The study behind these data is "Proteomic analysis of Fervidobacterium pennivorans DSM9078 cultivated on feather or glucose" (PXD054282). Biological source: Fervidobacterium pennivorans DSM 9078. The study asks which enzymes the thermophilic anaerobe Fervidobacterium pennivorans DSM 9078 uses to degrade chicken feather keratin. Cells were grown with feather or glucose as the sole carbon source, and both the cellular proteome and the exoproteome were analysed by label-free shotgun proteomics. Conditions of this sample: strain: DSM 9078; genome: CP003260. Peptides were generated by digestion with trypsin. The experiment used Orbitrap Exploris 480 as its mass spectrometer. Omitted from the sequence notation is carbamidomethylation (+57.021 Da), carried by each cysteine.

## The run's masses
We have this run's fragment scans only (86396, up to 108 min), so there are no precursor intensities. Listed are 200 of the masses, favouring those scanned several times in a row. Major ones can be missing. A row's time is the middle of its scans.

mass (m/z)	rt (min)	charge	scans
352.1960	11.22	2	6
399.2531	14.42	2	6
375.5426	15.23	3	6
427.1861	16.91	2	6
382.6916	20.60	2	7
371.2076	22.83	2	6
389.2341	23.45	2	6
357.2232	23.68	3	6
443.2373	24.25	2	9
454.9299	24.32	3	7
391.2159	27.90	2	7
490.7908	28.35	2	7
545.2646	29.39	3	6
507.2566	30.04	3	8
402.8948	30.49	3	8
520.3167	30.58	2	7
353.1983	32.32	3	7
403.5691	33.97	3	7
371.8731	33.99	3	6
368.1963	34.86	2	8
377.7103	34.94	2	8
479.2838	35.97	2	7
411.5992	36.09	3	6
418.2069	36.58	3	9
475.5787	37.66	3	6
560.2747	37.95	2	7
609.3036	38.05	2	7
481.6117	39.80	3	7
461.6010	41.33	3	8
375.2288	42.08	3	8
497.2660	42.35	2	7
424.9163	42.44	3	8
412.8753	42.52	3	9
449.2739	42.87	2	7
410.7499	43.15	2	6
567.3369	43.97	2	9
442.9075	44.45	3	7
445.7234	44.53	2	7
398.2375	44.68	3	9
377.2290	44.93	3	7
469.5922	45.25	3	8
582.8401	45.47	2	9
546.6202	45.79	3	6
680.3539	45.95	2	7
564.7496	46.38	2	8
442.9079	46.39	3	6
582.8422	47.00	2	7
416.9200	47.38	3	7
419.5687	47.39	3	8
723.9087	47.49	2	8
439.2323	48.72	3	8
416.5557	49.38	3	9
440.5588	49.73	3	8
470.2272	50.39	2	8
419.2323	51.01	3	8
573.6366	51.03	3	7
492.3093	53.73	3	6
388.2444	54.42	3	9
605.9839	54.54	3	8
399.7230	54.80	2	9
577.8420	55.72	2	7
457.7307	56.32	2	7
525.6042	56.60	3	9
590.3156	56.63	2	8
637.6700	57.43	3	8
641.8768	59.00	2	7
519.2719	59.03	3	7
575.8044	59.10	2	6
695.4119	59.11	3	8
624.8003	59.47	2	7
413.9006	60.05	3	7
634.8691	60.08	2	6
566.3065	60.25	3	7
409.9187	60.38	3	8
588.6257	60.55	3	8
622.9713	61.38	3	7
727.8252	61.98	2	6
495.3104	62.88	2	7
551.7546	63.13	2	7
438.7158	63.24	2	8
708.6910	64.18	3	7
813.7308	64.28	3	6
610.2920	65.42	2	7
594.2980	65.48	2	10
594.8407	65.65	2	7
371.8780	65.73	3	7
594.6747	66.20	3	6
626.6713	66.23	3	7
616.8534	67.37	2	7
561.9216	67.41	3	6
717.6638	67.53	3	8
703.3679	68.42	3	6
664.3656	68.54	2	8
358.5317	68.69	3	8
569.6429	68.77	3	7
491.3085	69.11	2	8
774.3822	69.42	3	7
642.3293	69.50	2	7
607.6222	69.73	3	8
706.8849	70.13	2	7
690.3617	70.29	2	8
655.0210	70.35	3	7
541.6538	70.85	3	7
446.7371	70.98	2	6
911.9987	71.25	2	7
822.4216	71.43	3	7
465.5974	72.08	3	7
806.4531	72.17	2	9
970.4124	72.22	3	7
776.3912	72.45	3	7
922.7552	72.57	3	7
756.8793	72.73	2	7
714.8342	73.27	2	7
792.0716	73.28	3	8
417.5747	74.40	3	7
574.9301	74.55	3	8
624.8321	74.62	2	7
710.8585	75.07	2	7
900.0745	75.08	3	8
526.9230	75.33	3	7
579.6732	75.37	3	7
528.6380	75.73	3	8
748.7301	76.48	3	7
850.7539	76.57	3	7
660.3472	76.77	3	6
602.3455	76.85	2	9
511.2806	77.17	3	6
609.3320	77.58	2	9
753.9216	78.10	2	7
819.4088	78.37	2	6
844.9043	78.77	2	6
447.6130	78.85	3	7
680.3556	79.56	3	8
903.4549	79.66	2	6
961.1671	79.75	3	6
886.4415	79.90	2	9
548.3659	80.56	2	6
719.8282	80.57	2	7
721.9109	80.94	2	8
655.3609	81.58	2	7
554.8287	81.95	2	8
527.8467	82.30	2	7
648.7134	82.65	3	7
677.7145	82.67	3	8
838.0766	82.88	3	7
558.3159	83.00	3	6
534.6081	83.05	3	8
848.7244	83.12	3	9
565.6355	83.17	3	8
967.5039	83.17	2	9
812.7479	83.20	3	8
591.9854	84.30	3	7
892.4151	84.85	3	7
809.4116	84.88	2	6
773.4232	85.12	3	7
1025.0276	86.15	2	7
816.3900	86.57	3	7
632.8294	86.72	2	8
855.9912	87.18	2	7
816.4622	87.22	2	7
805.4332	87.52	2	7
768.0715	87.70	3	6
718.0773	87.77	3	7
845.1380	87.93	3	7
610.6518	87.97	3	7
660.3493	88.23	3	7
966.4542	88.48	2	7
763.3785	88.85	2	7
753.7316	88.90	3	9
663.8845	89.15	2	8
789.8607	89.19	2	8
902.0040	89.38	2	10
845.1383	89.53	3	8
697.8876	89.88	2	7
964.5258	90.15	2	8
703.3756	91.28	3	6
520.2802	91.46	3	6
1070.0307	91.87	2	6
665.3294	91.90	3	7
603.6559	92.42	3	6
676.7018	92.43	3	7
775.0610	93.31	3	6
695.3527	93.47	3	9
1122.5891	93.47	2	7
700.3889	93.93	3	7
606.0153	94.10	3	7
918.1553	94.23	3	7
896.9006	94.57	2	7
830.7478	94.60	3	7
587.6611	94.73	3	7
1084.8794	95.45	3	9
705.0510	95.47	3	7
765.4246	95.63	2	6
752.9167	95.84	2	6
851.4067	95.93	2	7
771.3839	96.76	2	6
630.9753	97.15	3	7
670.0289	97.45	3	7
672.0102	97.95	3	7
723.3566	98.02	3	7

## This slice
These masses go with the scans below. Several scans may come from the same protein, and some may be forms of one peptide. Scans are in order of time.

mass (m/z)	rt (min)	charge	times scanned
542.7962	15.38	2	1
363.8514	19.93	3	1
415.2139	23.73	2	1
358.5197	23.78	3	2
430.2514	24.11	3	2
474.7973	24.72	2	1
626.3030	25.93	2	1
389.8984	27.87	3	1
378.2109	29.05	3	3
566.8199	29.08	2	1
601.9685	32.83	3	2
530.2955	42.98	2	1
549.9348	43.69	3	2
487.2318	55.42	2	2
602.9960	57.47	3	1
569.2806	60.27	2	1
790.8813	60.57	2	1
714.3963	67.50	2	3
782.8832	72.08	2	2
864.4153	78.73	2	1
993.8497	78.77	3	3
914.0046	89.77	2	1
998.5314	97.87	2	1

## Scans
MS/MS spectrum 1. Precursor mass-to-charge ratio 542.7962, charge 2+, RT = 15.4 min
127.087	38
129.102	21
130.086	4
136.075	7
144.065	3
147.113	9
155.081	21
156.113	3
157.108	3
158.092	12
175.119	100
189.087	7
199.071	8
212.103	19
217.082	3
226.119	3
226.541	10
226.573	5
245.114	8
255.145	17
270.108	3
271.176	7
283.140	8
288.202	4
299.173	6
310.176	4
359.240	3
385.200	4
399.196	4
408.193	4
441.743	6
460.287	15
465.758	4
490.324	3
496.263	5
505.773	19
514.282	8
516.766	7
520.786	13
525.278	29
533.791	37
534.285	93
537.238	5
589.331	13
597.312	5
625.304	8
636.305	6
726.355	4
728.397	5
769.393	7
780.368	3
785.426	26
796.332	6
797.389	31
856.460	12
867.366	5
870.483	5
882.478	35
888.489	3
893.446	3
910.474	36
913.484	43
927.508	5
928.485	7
What each peak is:
175.119 y1 +R
288.202 y2 +I
359.240 y3 +A
460.287 y4 +T
589.331 y5 +E
465.758 y9^2+
514.282 y10^2+ +P
155.081 b2 +GP
212.103 b3 +G
283.140 b4 +A
496.263 b6 +GR
625.304 b7 +E
726.355 b8 +T
797.389 b9 +A
399.196 b9^2+
910.474 b10 +I
157.108 y1-18
158.092 y1-17
271.176 y2-17
728.397 y6-17
785.426 y7-17
856.460 y8-17
913.484 y9-17
505.773 y10-17^2+
780.368 b9-17
893.446 b10-17
127.087 a2
255.145 a4
597.312 a7
769.393 a9
882.478 a10
533.791 p-18^2+
534.285 p-17^2+
226.119 internal-PGA
Interpretation: GPGAGRETAIR (99%)

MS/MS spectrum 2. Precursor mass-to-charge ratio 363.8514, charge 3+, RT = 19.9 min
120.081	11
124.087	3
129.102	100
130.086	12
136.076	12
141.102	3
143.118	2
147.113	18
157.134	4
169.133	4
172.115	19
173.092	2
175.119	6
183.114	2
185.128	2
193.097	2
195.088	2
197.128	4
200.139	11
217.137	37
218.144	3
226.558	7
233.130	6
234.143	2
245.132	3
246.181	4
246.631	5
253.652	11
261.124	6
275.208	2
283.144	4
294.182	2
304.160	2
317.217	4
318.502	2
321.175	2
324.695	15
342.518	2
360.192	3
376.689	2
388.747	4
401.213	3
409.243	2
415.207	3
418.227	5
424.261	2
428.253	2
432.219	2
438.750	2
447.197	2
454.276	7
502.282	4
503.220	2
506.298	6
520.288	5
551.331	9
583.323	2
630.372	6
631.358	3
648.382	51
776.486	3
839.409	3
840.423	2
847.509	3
What each peak is:
147.113 y1 +K
246.181 y2 +V
409.243 y3 +Y
506.298 y4 +P
253.652 y4^2+
415.207 y7^2+ +GEH
261.124 b2 +M(ox)I
447.197 b4 +GE
129.102 y1-18
130.086 y1-17
197.128 b2-64
233.130 a2
342.518 p-64^3+
136.076 imm. Y
Interpretation: M(ox)IGEHPYVK (99%)

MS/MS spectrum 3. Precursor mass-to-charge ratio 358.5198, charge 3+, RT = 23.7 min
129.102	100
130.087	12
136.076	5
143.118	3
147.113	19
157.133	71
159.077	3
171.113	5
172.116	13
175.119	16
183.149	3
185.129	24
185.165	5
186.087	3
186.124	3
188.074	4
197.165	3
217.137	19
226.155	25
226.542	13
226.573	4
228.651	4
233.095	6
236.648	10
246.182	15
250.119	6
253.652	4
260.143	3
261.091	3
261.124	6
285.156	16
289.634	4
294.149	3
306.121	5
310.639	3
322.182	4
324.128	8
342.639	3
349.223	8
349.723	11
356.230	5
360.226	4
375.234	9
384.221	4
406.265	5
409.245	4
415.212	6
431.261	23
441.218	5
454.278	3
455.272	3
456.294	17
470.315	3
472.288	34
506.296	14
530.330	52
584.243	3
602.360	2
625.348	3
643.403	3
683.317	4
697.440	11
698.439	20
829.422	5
Relative to scan 2, the neutral mass is about 15.99 Da lighter. Recurring here: scan 2's y1, y2, y3, y4, y4^2+ and y7^2+.
What each peak is:
147.113 y1 +K
246.182 y2 +V
409.245 y3 +Y
506.296 y4 +P
253.652 y4^2+
322.182 y5^2+ +H
829.422 y7 +GE
415.212 y7^2+
129.102 y1-18
130.087 y1-17
217.137 a2
136.076 imm. Y
Interpretation: MIGEHPYVK (90%)

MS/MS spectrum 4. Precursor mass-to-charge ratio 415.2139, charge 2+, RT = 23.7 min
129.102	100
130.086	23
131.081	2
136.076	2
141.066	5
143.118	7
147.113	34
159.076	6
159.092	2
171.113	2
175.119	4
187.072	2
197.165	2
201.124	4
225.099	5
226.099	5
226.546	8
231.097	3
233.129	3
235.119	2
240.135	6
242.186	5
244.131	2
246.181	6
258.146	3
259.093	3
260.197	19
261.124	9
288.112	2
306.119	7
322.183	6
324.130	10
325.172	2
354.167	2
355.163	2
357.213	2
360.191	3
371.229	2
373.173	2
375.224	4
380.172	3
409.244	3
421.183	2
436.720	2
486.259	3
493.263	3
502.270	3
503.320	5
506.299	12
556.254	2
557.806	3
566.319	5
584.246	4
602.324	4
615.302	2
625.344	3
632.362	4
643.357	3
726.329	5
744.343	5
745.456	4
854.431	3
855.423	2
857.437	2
Compared with scan 3, the neutral mass is about 244.12 Da lighter. The peaks in common include that scan's y1, y2, y3, y4 and y5^2+.
What each peak is:
147.113 y1 +K
246.181 y2 +V
409.244 y3 +Y
506.299 y4 +P
643.357 y5 +H
322.183 y5^2+
187.072 b2 +GE
324.130 b3 +H
421.183 b4 +P
584.246 b5 +Y
129.102 y1-18
130.086 y1-17
306.119 b3-18
159.076 a2
556.254 a5
360.191 internal-PYV
136.076 imm. Y
Interpretation: GEHPYVK (98%)

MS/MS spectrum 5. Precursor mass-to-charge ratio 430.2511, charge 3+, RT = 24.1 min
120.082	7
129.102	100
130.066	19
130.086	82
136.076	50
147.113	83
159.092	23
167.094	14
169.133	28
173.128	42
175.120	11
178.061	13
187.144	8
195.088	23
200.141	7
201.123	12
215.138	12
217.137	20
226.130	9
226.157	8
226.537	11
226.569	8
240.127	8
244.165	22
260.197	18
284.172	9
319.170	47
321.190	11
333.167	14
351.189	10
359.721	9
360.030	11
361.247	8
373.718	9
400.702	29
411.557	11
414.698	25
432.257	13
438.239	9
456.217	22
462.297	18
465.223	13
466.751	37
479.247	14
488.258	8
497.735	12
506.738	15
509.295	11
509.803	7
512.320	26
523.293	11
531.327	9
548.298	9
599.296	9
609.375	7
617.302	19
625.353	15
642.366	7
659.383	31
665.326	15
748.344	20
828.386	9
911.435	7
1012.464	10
What each peak is:
147.113 y1 +K
244.165 y2 +P
512.320 b4
609.375 b5 +P
373.718 b6^2+ +H
438.239 b7^2+ +E
466.751 b8^2+ +G
523.293 b9^2+ +L
129.102 y1-18
130.086 y1-17
226.157 y2-18
Interpretation: RIIEPHEGLPK (99%)
Further peaks fit a co-eluting peptide: GHRQWYTTIK, charge 3, m/z 430.56; its peaks: b2 195.088, y2 260.197, b3 351.189, y3 361.247, b4 479.247, y5 625.353, b5 665.326, b6 828.386

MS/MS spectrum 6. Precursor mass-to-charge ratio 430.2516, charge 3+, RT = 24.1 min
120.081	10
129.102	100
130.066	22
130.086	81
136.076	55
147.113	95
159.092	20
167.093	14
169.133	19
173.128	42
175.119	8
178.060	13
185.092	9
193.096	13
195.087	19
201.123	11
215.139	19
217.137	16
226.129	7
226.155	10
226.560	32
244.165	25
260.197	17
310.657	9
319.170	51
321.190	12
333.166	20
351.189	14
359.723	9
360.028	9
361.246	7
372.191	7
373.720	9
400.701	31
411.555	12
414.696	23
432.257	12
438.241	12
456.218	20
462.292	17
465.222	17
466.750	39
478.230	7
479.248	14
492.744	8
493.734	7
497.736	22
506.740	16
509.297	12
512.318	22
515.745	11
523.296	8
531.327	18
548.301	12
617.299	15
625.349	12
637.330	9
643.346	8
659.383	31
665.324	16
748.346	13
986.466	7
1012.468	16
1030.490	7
Same precursor as scan 5 and at about the same time. Shared peaks include that scan's b4, b6^2+, b7^2+, b8^2+, b9^2+, y1 and y2.
What each peak is:
147.113 y1 +K
244.165 y2 +P
512.318 b4
373.720 b6^2+ +PH
438.241 b7^2+ +E
466.750 b8^2+ +G
523.296 b9^2+ +L
129.102 y1-18
130.086 y1-17
226.155 y2-18
Interpretation: RIIEPHEGLPK (99%)
Further peaks fit a co-eluting peptide: GHRQWYTTIK, charge 3, m/z 430.56; its peaks: b2 195.087, y2 260.197, b3 351.189, y3 361.246, y4 462.292, b4 479.248, b5 665.324, b8 1030.490

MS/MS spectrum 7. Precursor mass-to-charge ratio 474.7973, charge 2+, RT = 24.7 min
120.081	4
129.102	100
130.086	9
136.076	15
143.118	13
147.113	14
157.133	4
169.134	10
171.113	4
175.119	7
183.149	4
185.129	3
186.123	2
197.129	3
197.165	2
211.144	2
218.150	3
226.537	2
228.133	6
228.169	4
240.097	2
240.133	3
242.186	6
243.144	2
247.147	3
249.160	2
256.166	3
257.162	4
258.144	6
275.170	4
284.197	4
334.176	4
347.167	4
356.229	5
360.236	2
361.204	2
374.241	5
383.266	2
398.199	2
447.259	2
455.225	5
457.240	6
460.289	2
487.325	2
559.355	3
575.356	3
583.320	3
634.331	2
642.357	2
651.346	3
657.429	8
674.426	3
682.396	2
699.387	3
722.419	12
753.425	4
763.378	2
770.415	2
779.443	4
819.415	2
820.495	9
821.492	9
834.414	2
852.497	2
What each peak is:
147.113 y1 +K
275.170 y2 +Q
374.241 y3 +V
487.325 y4 +I
657.429 y6 +GI
820.495 y7 +Y
575.356 b5
674.426 b6 +V
129.102 y1-18
130.086 y1-17
257.162 y2-18
258.144 y2-17
356.229 y3-18
284.197 internal-GII
334.176 internal-YGI
383.266 internal-GIIV
447.259 internal-YGII
136.076 imm. Y
Interpretation: KYGIIVQK (99%)

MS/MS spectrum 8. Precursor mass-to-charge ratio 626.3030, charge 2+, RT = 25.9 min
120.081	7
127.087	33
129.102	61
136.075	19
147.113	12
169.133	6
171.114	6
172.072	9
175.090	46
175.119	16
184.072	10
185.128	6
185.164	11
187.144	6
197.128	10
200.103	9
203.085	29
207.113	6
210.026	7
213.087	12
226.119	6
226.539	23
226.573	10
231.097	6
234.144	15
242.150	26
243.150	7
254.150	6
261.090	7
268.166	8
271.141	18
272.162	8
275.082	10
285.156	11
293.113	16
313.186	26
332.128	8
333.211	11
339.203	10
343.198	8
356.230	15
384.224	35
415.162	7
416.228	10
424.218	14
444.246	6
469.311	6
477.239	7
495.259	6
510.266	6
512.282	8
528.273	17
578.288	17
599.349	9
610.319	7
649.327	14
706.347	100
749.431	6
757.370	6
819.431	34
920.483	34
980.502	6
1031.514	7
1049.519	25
What each peak is:
175.119 y1 +R
477.239 y4 +QSS
578.288 y5 +T
649.327 y6 +A
706.347 y7 +G
819.431 y8 +L
920.483 y9 +T
1049.519 y10 +E
203.085 b2 +AM
332.128 b3 +E
1031.514 y10-18
415.162 b4-18
175.090 a2
242.150 internal-LGA
254.150 internal-TLG-18
272.162 internal-TLG
343.198 internal-TLGA
Interpretation: AMETLGATQSSR (99%)

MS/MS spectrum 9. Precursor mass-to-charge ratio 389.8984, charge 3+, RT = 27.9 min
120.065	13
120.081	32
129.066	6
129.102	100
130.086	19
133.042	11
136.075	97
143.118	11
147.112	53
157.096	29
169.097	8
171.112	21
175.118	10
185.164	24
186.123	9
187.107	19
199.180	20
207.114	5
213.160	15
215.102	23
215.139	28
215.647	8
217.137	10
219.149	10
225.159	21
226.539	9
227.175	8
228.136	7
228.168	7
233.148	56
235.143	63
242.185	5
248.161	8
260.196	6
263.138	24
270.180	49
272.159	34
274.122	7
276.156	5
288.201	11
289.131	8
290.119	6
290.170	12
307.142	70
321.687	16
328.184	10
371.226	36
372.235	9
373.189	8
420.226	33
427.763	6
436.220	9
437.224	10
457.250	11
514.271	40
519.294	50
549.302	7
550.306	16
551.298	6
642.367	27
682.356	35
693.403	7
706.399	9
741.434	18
What each peak is:
175.118 y1 +R
457.250 y5
514.271 y6 +G
642.367 y7 +K
321.687 y7^2+
741.434 y8 +V
427.763 y9^2+ +I
215.102 b2 +VD
187.107 a2
Interpretation: VDVIVKGPGAGR (99%)

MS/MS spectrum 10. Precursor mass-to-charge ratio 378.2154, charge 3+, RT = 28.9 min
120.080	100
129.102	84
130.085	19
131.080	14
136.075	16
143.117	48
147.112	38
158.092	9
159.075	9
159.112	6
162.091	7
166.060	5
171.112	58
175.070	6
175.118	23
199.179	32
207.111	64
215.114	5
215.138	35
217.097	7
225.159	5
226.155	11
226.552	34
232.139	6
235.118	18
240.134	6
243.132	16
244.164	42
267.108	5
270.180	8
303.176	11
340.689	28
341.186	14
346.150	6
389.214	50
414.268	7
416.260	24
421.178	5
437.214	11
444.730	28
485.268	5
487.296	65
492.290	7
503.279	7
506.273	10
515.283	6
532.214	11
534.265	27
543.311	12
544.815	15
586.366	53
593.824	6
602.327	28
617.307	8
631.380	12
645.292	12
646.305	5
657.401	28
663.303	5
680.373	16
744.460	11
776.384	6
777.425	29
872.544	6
What each peak is:
147.112 y1 +K
244.164 y2 +P
414.268 y4 +GL
543.311 y5 +E
680.373 y6 +H
340.689 y6^2+
777.425 y7 +P
389.214 y7^2+
776.384 b7
129.102 y1-18
130.085 y1-17
226.155 y2-18
444.730 y8-18^2+
199.179 a2
421.178 internal-PHEG
437.214 internal-HEGL
534.265 internal-PHEGL
Interpretation: IIEPHEGLPK (99%)
Further peaks fit a co-eluting peptide: VAVALAGR, charge 2, m/z 378.74; its peaks: b2 171.112, y1 175.118, y2 232.139, b3 270.180, y3 303.176, y4 416.260, y5 487.296, y6 586.366, y7 657.401

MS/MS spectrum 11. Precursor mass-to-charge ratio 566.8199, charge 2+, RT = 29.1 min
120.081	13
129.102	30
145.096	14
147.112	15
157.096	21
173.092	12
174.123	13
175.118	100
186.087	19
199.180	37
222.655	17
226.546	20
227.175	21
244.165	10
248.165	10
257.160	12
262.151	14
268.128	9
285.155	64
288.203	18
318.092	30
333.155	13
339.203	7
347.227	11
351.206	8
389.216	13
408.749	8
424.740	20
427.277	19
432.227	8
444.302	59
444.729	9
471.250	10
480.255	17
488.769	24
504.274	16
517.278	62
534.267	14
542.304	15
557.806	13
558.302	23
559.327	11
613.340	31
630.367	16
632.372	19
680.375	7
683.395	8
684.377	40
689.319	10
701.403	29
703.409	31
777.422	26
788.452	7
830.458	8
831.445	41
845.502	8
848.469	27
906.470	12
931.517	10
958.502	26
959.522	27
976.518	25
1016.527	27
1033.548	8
What each peak is:
175.118 y1 +R
444.302 y3 +IR
559.327 y4 +D
630.367 y5 +A
701.403 y6 +A
351.206 y6^2+
848.469 y7 +F
424.740 y7^2+
976.518 y8 +Q
488.769 y8^2+
1033.548 y9 +G
517.278 y9^2+
157.096 b2 +VG
285.155 b3 +Q
432.227 b4 +F
689.319 b7 +AAD
958.502 b9 +IR
427.277 y3-17
542.304 y4-17
613.340 y5-17
683.395 y6-18
684.377 y6-17
830.458 y7-18
831.445 y7-17
480.255 y8-17^2+
1016.527 y9-17
268.128 b3-17
471.250 b9-17^2+
129.102 a2
257.160 a3
557.806 p-18^2+
558.302 p-17^2+
186.087 internal-GQ
333.155 internal-GQF
120.081 imm. F
Interpretation: VGQFAADIRR (90%)

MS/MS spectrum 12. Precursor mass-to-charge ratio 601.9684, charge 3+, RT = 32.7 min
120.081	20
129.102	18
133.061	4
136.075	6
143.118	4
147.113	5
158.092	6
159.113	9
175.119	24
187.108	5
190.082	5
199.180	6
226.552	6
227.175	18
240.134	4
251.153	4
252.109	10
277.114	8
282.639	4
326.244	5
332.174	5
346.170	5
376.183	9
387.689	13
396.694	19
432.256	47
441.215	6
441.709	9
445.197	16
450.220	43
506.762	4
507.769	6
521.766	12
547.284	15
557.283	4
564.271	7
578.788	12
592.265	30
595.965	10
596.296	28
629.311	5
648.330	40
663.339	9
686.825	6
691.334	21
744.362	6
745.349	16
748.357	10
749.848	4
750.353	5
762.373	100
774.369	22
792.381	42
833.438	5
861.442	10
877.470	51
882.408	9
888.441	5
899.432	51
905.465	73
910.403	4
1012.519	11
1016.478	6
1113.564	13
What each peak is:
175.119 y1 +R
432.256 y4 +GSL
547.284 y5 +D
648.330 y6 +T
762.373 y7 +N
899.432 y8 +H
450.220 y8^2+
1012.519 y9 +L
506.762 y9^2+
1113.564 y10 +T
557.283 y10^2+
445.197 b4
592.265 b5 +F
691.334 b6 +V
346.170 b6^2+
792.381 b7 +T
396.694 b7^2+
905.465 b8 +L
521.766 b9^2+ +H
578.788 b10^2+ +N
629.311 b11^2+ +T
686.825 b12^2+ +D
158.092 y1-17
744.362 y7-18
745.349 y7-17
882.408 y8-17
441.215 y8-18^2+
441.709 y8-17^2+
774.369 b7-18
387.689 b7-18^2+
888.441 b8-17
749.848 b14-18^2+
564.271 a5
663.339 a6
877.470 a8
595.965 p-18^3+
596.296 p-17^3+
252.109 internal-HN
120.081 imm. F
750.353 b14-18^2+ M+1
Interpretation: RAGCFVTLHNTDGSLR (99%)

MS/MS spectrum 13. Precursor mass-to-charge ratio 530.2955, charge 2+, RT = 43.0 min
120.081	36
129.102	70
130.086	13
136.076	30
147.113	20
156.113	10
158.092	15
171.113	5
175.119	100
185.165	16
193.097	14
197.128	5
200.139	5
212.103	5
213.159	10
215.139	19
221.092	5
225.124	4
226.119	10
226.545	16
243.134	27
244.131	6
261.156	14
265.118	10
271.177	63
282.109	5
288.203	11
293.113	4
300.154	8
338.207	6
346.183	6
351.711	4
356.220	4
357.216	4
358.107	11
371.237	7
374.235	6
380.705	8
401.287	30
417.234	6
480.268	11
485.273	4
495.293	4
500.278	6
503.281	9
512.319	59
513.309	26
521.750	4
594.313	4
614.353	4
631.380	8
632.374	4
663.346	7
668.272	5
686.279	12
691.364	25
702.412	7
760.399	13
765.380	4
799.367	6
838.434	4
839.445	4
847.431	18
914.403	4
What each peak is:
175.119 y1 +R
371.237 y3 +PV
500.278 y4 +E
663.346 y5 +Y
760.399 y6 +P
380.705 y6^2+
847.431 y7 +S
213.159 b2 +VL
158.092 y1-17
185.165 a2
136.076 imm. Y
Interpretation: VLSPYEPVR (99%)

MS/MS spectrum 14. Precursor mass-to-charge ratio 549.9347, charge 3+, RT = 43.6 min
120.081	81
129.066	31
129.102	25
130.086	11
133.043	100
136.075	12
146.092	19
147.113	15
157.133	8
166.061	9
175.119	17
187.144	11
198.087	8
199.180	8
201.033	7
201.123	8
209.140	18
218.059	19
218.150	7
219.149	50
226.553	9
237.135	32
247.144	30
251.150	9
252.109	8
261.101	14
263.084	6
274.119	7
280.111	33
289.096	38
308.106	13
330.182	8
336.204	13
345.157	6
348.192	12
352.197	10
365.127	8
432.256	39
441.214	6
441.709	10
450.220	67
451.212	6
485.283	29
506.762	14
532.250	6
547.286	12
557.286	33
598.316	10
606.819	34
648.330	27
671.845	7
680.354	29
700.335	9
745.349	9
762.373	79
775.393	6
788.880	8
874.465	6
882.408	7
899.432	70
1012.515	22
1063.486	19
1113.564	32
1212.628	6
Compared with scan 12, this peptide measures about 156.10 Da lighter. The peaks in common include that scan's y6, y7, y8, y8^2+, y9, y9^2+, y10 and y10^2+. Moved by the same mass: scan 12's b4 to 289.096 (b3 here).
What each peak is:
175.119 y1 +R
432.256 y4 +GSL
547.286 y5 +D
648.330 y6 +T
762.373 y7 +N
899.432 y8 +H
450.220 y8^2+
1012.515 y9 +L
506.762 y9^2+
1113.564 y10 +T
557.286 y10^2+
1212.628 y11 +V
606.819 y11^2+
680.354 y12^2+ +F
788.880 y14^2+ +GC
129.066 b2 +AG
289.096 b3 +C
745.349 y7-17
882.408 y8-17
441.214 y8-18^2+
441.709 y8-17^2+
671.845 y12-17^2+
261.101 a3
201.123 internal-VT
218.059 internal-GC
219.149 internal-FV-28
247.144 internal-FV
251.150 internal-LH
252.109 internal-HN
280.111 internal-CF-28
308.106 internal-CF
330.182 internal-FVT-18
348.192 internal-FVT
352.197 internal-TLH
365.127 internal-GCF
120.081 imm. F
133.043 imm. C(cam)
Interpretation: AGCFVTLHNTDGSLR (99%)

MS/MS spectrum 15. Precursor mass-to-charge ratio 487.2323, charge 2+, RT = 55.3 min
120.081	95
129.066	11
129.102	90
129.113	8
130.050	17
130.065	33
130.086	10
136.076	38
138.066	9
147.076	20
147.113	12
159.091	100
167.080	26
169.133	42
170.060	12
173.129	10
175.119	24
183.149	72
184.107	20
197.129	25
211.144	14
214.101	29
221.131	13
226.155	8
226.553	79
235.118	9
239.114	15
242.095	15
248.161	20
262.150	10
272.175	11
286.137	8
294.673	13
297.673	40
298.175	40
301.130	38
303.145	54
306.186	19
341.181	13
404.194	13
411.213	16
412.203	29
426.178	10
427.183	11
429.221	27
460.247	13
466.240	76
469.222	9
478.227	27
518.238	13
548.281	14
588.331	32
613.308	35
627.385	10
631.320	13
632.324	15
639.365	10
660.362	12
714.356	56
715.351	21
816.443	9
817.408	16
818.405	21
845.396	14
What each peak is: none
Interpretation: no reliable match

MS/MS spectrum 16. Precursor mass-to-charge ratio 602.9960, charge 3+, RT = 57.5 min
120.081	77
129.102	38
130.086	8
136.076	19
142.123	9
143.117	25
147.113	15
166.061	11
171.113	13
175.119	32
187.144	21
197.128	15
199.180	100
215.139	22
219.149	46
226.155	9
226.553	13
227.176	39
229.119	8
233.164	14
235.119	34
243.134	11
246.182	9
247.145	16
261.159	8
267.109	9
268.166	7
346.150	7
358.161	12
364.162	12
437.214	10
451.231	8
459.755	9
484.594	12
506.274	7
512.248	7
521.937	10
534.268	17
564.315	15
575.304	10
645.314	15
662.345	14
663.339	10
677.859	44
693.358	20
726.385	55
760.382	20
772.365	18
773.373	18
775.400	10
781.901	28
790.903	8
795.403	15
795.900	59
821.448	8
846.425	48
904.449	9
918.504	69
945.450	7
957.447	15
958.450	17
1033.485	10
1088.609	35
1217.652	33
Relative to scan 10, this peptide measures about 674.34 Da heavier. Moved by the same mass, divided by the ion's charge: that scan's y1 to 821.448 (y6 here), y2 to 918.504 (y7 here), y4 to 1088.609 (y9 here), y5 to 1217.652 (y10 here), y6^2+ to 677.859 (y11^2+ here).
What each peak is:
175.119 y1 +R
451.231 y3 +FE
564.315 y4 +L
693.358 y5 +E
821.448 y6 +K
918.504 y7 +P
459.755 y7^2+
1088.609 y9 +GL
1217.652 y10 +E
677.859 y11^2+ +H
726.385 y12^2+ +P
484.594 y12^3+
790.903 y13^2+ +E
227.176 b2 +II
781.901 y13-18^2+
199.180 a2
143.117 internal-GL-28
171.113 internal-GL
215.139 internal-IE-28
226.155 internal-PK
233.164 internal-LF-28
235.119 internal-PH
243.134 internal-IE
261.159 internal-LF
267.109 internal-HE
268.166 internal-GLP
346.150 internal-EPH-18
364.162 internal-EPH
437.214 internal-HEGL
534.268 internal-PHEGL
120.081 imm. F
Interpretation: IIEPHEGLPKELFER (99%)

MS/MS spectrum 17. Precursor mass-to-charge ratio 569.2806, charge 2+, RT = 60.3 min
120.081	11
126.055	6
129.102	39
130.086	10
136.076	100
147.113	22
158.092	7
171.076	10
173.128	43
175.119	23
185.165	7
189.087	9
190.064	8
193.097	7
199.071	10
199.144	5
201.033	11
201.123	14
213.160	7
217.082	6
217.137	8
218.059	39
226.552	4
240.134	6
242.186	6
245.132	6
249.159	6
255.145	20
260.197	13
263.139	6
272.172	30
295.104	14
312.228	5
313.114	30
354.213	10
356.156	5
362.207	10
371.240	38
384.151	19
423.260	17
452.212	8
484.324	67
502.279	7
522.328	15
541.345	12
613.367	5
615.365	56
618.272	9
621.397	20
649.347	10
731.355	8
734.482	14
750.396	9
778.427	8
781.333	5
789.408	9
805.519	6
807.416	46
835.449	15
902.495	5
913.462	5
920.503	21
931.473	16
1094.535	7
What each peak is:
175.119 y1 +R
371.240 y3 +PV
502.279 y4 +M
649.347 y5 +F
750.396 y6 +T
807.416 y7 +G
920.503 y8 +I
218.059 b2 +GC
158.092 y1-17
354.213 y3-17
789.408 y7-18
902.495 y8-18
618.272 b6-18
190.064 a2
120.081 imm. F
Interpretation: GCIGTFMPVR (99%)
Further peaks fit a co-eluting peptide: ESNALVVYIK, charge 2, m/z 568.32; its peaks: y1 147.113, b2 217.082, y2 260.197, y3 423.260, y4 522.328, y5 621.397, y6 734.482, y7 805.519

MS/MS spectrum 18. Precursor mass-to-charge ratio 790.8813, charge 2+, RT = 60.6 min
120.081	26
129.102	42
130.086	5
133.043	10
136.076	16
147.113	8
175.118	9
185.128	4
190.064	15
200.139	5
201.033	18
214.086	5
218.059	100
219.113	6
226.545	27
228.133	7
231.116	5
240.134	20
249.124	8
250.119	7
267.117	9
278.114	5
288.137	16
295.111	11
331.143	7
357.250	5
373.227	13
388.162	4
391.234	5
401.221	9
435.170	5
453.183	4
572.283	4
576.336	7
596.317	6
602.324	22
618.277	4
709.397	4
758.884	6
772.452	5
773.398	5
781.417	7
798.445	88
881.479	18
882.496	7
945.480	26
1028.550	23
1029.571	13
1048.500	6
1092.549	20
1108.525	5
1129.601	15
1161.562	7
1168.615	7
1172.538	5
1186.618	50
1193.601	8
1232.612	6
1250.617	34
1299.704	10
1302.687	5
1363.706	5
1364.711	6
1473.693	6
Relative to scan 17, this peptide measures about 443.20 Da heavier. Shared peaks include scan 17's b2. Moved by the same mass: scan 17's y4 to 945.480 (y8 here), y5 to 1092.549 (y9 here), y6 to 1193.601 (y10 here), y7 to 1250.617 (y11 here), y8 to 1363.706 (y12 here).
What each peak is:
602.324 y5
798.445 y7 +PV
945.480 y8 +M(ox)
1092.549 y9 +F
1193.601 y10 +T
1250.617 y11 +G
1363.706 y12 +I
218.059 b2 +GC
331.143 b3 +I
388.162 b4 +G
185.128 y2-18
781.417 y7-17
881.479 y8-64
1028.550 y9-64
1129.601 y10-64
1186.618 y11-64
1232.612 y11-18
1299.704 y12-64
1473.693 b13-18
190.064 a2
758.884 p-64^2+
200.139 internal-NL-28
228.133 internal-NL
249.124 internal-TF
267.117 internal-FM(ox)-28
295.111 internal-FM(ox)
453.183 internal-GTFM(ox)
596.317 internal-PVREN
709.397 internal-PVRENL
120.081 imm. F
133.043 imm. C(cam)
1364.711 y12 M+1
Interpretation: GCIGTFM(ox)PVRENLA (99%)

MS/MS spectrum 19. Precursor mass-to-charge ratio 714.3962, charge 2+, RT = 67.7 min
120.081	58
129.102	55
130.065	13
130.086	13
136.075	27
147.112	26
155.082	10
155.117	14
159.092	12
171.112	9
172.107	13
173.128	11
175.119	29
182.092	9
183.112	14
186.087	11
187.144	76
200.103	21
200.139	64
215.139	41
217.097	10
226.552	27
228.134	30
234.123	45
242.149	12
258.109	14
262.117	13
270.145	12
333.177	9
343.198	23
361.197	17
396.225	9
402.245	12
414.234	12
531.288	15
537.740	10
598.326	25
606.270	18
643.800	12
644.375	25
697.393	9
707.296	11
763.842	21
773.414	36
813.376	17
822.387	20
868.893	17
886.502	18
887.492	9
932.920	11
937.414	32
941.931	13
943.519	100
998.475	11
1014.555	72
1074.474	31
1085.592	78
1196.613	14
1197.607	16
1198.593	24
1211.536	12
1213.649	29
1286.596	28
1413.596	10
What each peak is:
175.119 y1 +R
402.245 y3 +NI
531.288 y4 +E
644.375 y5 +I
773.414 y6 +E
886.502 y7 +L
943.519 y8 +G
1014.555 y9 +A
1085.592 y10 +A
1213.649 y11 +Q
215.139 b2 +TL
343.198 b3 +Q
414.234 b4 +A
598.326 y11-18^2+
396.225 b4-18
187.144 a2
171.112 internal-GL
172.107 internal-QA-28
200.103 internal-QA
200.139 internal-NI-28
228.134 internal-NI
242.149 internal-LQ
Interpretation: TLQAAGLEIENIR (99%)
Further peaks fit a co-eluting peptide: NFEQVLSDHHDAFNEWR, charge 3, m/z 715.32; its peaks: b2 262.117, y2 361.197, y6 822.387, y7 937.414, y8 1074.474, y9 1211.536, y11 1413.596

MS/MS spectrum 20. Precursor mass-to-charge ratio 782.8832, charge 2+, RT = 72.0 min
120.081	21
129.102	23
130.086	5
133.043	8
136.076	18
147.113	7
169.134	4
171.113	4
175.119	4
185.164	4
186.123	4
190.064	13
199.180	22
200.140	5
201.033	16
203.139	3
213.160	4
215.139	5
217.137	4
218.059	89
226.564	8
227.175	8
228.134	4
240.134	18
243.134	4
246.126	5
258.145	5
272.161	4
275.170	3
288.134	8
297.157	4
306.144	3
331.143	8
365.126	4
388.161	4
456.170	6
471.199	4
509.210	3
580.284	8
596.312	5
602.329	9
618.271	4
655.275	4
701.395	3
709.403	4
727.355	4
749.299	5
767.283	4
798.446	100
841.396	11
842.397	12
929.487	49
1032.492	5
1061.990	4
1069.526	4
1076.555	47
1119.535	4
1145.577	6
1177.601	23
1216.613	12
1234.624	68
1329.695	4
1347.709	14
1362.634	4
Compared with scan 18, the neutral mass is about 16.00 Da lighter. Shared peaks include that scan's b2, b3, b4, y5 and y7. Shifted by that mass: scan 18's y8 to 929.487, y9 to 1076.555, y10 to 1177.601, y11 to 1234.624, y12 to 1347.709.
What each peak is:
203.139 y2 +LA
602.329 y5 +REN
701.395 y6 +V
798.446 y7 +P
929.487 y8 +M
1076.555 y9 +F
1177.601 y10 +T
1234.624 y11 +G
1347.709 y12 +I
218.059 b2 +GC
331.143 b3 +I
388.161 b4 +G
1119.535 b10
1362.634 b12 +EN
1216.613 y11-18
1329.695 y12-18
471.199 b5-18
618.271 b6-18
190.064 a2
171.113 internal-IG
200.140 internal-NL-28
228.134 internal-NL
272.161 internal-IGT
288.134 internal-GTF-18
306.144 internal-GTF
596.312 internal-PVREN
709.403 internal-PVRENL
120.081 imm. F
133.043 imm. C(cam)
Interpretation: GCIGTFMPVRENLA (99%)

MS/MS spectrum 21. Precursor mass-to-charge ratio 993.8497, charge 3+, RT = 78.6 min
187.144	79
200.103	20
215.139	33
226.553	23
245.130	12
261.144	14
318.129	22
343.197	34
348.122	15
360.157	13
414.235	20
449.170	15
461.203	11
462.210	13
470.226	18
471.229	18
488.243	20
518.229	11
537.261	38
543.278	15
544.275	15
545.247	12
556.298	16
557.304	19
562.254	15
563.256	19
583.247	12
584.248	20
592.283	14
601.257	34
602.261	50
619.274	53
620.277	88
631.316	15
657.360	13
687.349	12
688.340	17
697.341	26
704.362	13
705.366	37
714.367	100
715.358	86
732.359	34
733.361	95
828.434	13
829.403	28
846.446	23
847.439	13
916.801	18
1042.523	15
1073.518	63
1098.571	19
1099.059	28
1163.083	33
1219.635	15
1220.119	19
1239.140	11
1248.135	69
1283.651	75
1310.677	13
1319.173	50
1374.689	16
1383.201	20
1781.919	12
Compared with scan 19, the neutral mass is about 1551.75 Da heavier. Recurring here: that scan's b2, b3 and b4.
What each peak is:
714.367 y6
829.403 y7 +N(deam)
1073.518 y9 +PF
537.261 y9^2+
1283.651 y11 +PI
1098.571 y19^2+
1163.083 y20^2+ +E
1219.635 y21^2+ +L
1248.135 y22^2+ +G
1319.173 y24^2+ +AA
1383.201 y25^2+ +Q
215.139 b2 +TL
343.197 b3 +Q
414.235 b4 +A
697.341 y6-17
1239.140 y22-18^2+
1310.677 y24-17^2+
1374.689 y25-17^2+
187.144 a2
200.103 internal-QA
245.130 internal-PF
360.157 internal-PFN(deam)
Interpretation: TLQAAGLEIENIRDATPIPFN(deam)GCRPPK (85%)

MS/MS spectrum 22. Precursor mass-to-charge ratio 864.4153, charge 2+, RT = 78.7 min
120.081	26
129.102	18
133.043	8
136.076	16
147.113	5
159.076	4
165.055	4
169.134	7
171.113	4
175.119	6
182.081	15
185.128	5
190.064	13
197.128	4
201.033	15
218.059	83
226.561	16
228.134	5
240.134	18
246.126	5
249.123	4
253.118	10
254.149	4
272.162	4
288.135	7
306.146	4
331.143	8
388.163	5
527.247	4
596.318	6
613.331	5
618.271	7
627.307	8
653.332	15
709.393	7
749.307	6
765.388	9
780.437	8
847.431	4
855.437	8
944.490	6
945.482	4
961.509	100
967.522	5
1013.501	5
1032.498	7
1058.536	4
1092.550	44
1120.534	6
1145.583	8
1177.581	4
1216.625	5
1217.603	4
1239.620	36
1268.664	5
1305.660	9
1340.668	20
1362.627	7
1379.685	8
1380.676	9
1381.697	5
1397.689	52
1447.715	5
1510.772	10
Against scan 20, the neutral mass is about 163.06 Da heavier. Shared peaks include scan 20's b2, b3, b4 and b12. Shifted by that mass: scan 20's y5 to 765.388 (y6 here), y7 to 961.509 (y8 here), y8 to 1092.550 (y9 here), y9 to 1239.620 (y10 here), y10 to 1340.668 (y11 here).
What each peak is:
182.081 y1 +Y
253.118 y2 +A
765.388 y6
961.509 y8 +PV
1092.550 y9 +M
1239.620 y10 +F
1340.668 y11 +T
1397.689 y12 +G
1510.772 y13 +I
218.059 b2 +GC
331.143 b3 +I
388.163 b4 +G
1362.627 b12
847.431 y7-17
944.490 y8-17
1379.685 y12-18
618.271 b6-18
749.307 b7-18
190.064 a2
159.076 internal-GT
169.134 internal-PV-28
171.113 internal-IG
185.128 internal-LA
197.128 internal-PV
228.134 internal-NL
249.123 internal-TF
254.149 internal-IGT-18
272.162 internal-IGT
288.135 internal-GTF-18
306.146 internal-GTF
596.318 internal-PVREN
120.081 imm. F
133.043 imm. C(cam)
136.076 imm. Y
Interpretation: GCIGTFMPVRENLAY (99%)

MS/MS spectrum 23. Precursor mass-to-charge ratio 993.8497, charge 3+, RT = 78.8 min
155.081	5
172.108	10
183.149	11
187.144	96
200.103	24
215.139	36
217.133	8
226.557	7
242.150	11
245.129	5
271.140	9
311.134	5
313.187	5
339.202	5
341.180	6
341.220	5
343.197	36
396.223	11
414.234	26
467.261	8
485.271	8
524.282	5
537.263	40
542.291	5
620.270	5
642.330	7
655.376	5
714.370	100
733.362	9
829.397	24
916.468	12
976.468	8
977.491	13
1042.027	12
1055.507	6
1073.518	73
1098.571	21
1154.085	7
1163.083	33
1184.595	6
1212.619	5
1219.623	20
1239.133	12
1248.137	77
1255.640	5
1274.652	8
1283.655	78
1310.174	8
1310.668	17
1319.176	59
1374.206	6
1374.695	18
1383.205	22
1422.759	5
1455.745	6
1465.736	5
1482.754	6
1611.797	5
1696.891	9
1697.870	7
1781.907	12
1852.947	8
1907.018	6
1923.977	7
Same precursor as scan 21 and at about the same time. The peaks in common include scan 21's y9^2+, y11, y19^2+, y20^2+, y21^2+, y22^2+, y24^2+ and y25^2+.
What each peak is:
341.220 y3 +PPK
714.370 y6 +GCR
829.397 y7 +N(deam)
976.468 y8 +F
1073.518 y9 +P
537.263 y9^2+
1283.655 y11 +PI
642.330 y11^2+
1455.745 y13 +AT
1042.027 y18^2+
1098.571 y19^2+ +I
1163.083 y20^2+ +E
1219.623 y21^2+ +L
1248.137 y22^2+ +G
1319.176 y24^2+ +AA
1383.205 y25^2+ +Q
215.139 b2 +TL
343.197 b3 +Q
414.234 b4 +A
485.271 b5 +A
542.291 b6 +G
655.376 b7 +L
1696.891 b16
1907.018 b18 +PI
1154.085 y20-18^2+
1239.133 y22-18^2+
1274.652 y23-18^2+
1310.174 y24-18^2+
1310.668 y24-17^2+
1374.206 y25-18^2+
1374.695 y25-17^2+
396.223 b4-18
467.261 b5-18
524.282 b6-18
187.144 a2
172.108 internal-QA-28
200.103 internal-QA
217.133 internal-PF-28
242.150 internal-LQ
245.129 internal-PF
271.140 internal-QAA
313.187 internal-LQA
Interpretation: TLQAAGLEIENIRDATPIPFN(deam)GCRPPK (99%)

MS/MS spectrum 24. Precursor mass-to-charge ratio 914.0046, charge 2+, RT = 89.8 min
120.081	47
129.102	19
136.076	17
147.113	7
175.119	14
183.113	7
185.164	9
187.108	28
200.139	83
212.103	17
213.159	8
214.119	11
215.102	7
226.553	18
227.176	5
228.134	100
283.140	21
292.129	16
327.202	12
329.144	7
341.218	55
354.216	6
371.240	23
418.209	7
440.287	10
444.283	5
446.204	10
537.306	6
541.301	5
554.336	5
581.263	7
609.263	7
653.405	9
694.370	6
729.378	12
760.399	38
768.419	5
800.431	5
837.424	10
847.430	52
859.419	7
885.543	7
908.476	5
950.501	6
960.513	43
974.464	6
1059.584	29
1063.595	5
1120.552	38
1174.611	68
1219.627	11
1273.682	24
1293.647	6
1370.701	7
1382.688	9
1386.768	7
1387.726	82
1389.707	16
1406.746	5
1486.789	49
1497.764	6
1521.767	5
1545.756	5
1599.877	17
Against scan 13, the neutral mass is about 767.42 Da heavier. The peaks in common include scan 13's y1, y3, y6 and y7.
What each peak is:
175.119 y1 +R
371.240 y3 +PV
760.399 y6 +PYE
847.430 y7 +S
960.513 y8 +L
1059.584 y9 +V
1174.611 y10 +D
1273.682 y11 +V
1387.726 y12 +N
694.370 y12^2+
1486.789 y13 +V
1599.877 y14 +I
228.134 b2 +NI
341.218 b3 +I
440.287 b4 +V
554.336 b5 +N
653.405 b6 +V
768.419 b7 +D
354.216 y3-17
1370.701 y12-17
537.306 b5-17
200.139 a2
185.164 internal-IV-28
187.108 internal-VD-28
213.159 internal-IV
214.119 internal-VN
215.102 internal-VD
227.176 internal-II
327.202 internal-IVN
329.144 internal-NVD
136.076 imm. Y
Interpretation: NIIVNVDVLSPYEPVR (99%)

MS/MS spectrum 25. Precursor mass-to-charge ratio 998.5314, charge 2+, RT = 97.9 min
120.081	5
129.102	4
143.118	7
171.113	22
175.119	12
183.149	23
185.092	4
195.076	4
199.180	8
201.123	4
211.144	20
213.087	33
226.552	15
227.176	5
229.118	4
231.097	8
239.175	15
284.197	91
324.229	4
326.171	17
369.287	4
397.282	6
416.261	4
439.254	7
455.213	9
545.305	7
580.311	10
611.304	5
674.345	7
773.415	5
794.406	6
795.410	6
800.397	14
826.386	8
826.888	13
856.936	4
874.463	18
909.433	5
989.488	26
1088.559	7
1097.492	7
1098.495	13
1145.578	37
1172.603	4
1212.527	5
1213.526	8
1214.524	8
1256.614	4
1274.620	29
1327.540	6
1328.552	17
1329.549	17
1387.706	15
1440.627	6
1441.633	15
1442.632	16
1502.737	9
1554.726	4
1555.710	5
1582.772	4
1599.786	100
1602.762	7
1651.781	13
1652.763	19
What each peak is:
175.119 y1 +R
416.261 y3 +QI
545.305 y4 +E
674.345 y5 +E
773.415 y6 +V
874.463 y7 +T
989.488 y8 +D
1088.559 y9 +V
1145.578 y10 +G
1274.620 y11 +E
1387.706 y12 +I
1502.737 y13 +D
1599.786 y14 +P
800.397 y14^2+
856.936 y15^2+ +L
171.113 b2 +GL
284.197 b3 +L
397.282 b4 +L
1256.614 y11-18
1582.772 y14-17
143.118 a2
369.287 a4
183.149 internal-LP-28
185.092 internal-PD-28
199.180 internal-LL-28
201.123 internal-TV
211.144 internal-LP
213.087 internal-PD
227.176 internal-LL
229.118 internal-DI
324.229 internal-LLP
326.171 internal-LPD
439.254 internal-LLPD
455.213 internal-PDIE
611.304 internal-PDIEGV
Interpretation: GLLLPDIEGVDTVEEQIR (99%)

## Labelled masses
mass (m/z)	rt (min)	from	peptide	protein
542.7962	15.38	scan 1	GPGAGRETAIR	rpsK
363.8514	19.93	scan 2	M(ox)IGEHPYVK	AMMECR1 domain-containing protein (H9UEQ5)
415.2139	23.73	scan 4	GEHPYVK	AMMECR1 domain-containing protein (H9UEQ5)
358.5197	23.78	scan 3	MIGEHPYVK	AMMECR1 domain-containing protein (H9UEQ5)
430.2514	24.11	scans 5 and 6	RIIEPHEGLPK	AMMECR1 domain-containing protein (H9UEQ5)
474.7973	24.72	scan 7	KYGIIVQK	AMMECR1 domain-containing protein (H9UEQ5)
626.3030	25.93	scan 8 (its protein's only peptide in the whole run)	AMETLGATQSSR	Membrane protein (H9UCI0) (rests on one peptide)
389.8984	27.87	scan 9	VDVIVKGPGAGR	rpsK
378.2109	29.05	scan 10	IIEPHEGLPK	AMMECR1 domain-containing protein (H9UEQ5)
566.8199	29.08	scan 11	VGQFAADIRR	rplF
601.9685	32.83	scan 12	RAGCFVTLHNTDGSLR	AMMECR1 domain-containing protein (H9UEQ5)
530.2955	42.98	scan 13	VLSPYEPVR	AMMECR1 domain-containing protein (H9UEQ5)
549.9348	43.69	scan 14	AGCFVTLHNTDGSLR	AMMECR1 domain-containing protein (H9UEQ5)
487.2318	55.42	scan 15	unassigned	-
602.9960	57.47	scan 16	IIEPHEGLPKELFER	AMMECR1 domain-containing protein (H9UEQ5)
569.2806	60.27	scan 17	GCIGTFMPVR	AMMECR1 domain-containing protein (H9UEQ5)
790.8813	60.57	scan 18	GCIGTFM(ox)PVRENLA	AMMECR1 domain-containing protein (H9UEQ5)
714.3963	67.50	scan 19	TLQAAGLEIENIR	rpsK
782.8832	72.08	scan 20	GCIGTFMPVRENLA	AMMECR1 domain-containing protein (H9UEQ5)
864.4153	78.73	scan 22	GCIGTFMPVRENLAY	AMMECR1 domain-containing protein (H9UEQ5)
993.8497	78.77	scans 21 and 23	TLQAAGLEIENIRDATPIPFN(deam)GCRPPK	rpsK
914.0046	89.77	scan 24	NIIVNVDVLSPYEPVR	AMMECR1 domain-containing protein (H9UEQ5)
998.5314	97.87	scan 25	GLLLPDIEGVDTVEEQIR	AMMECR1 domain-containing protein (H9UEQ5)

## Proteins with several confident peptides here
- Scans 1, 9, 19, 21 and 23: 4 peptides of Small ribosomal subunit protein uS11 (rpsK, H9UD71). These scans cover residues 82-125 of its 129 residues.
- Scans 2, 3, 4, 5, 6, 7, 10, 12, 13, 14, 16, 17, 18, 20, 22, 24 and 25: 14 peptides of AMMECR1 domain-containing protein (Ferpe_1949, H9UEQ5). These scans cover residues 1-9, 23-69, 95-110, 119-126 and 131-148 of its 172 residues.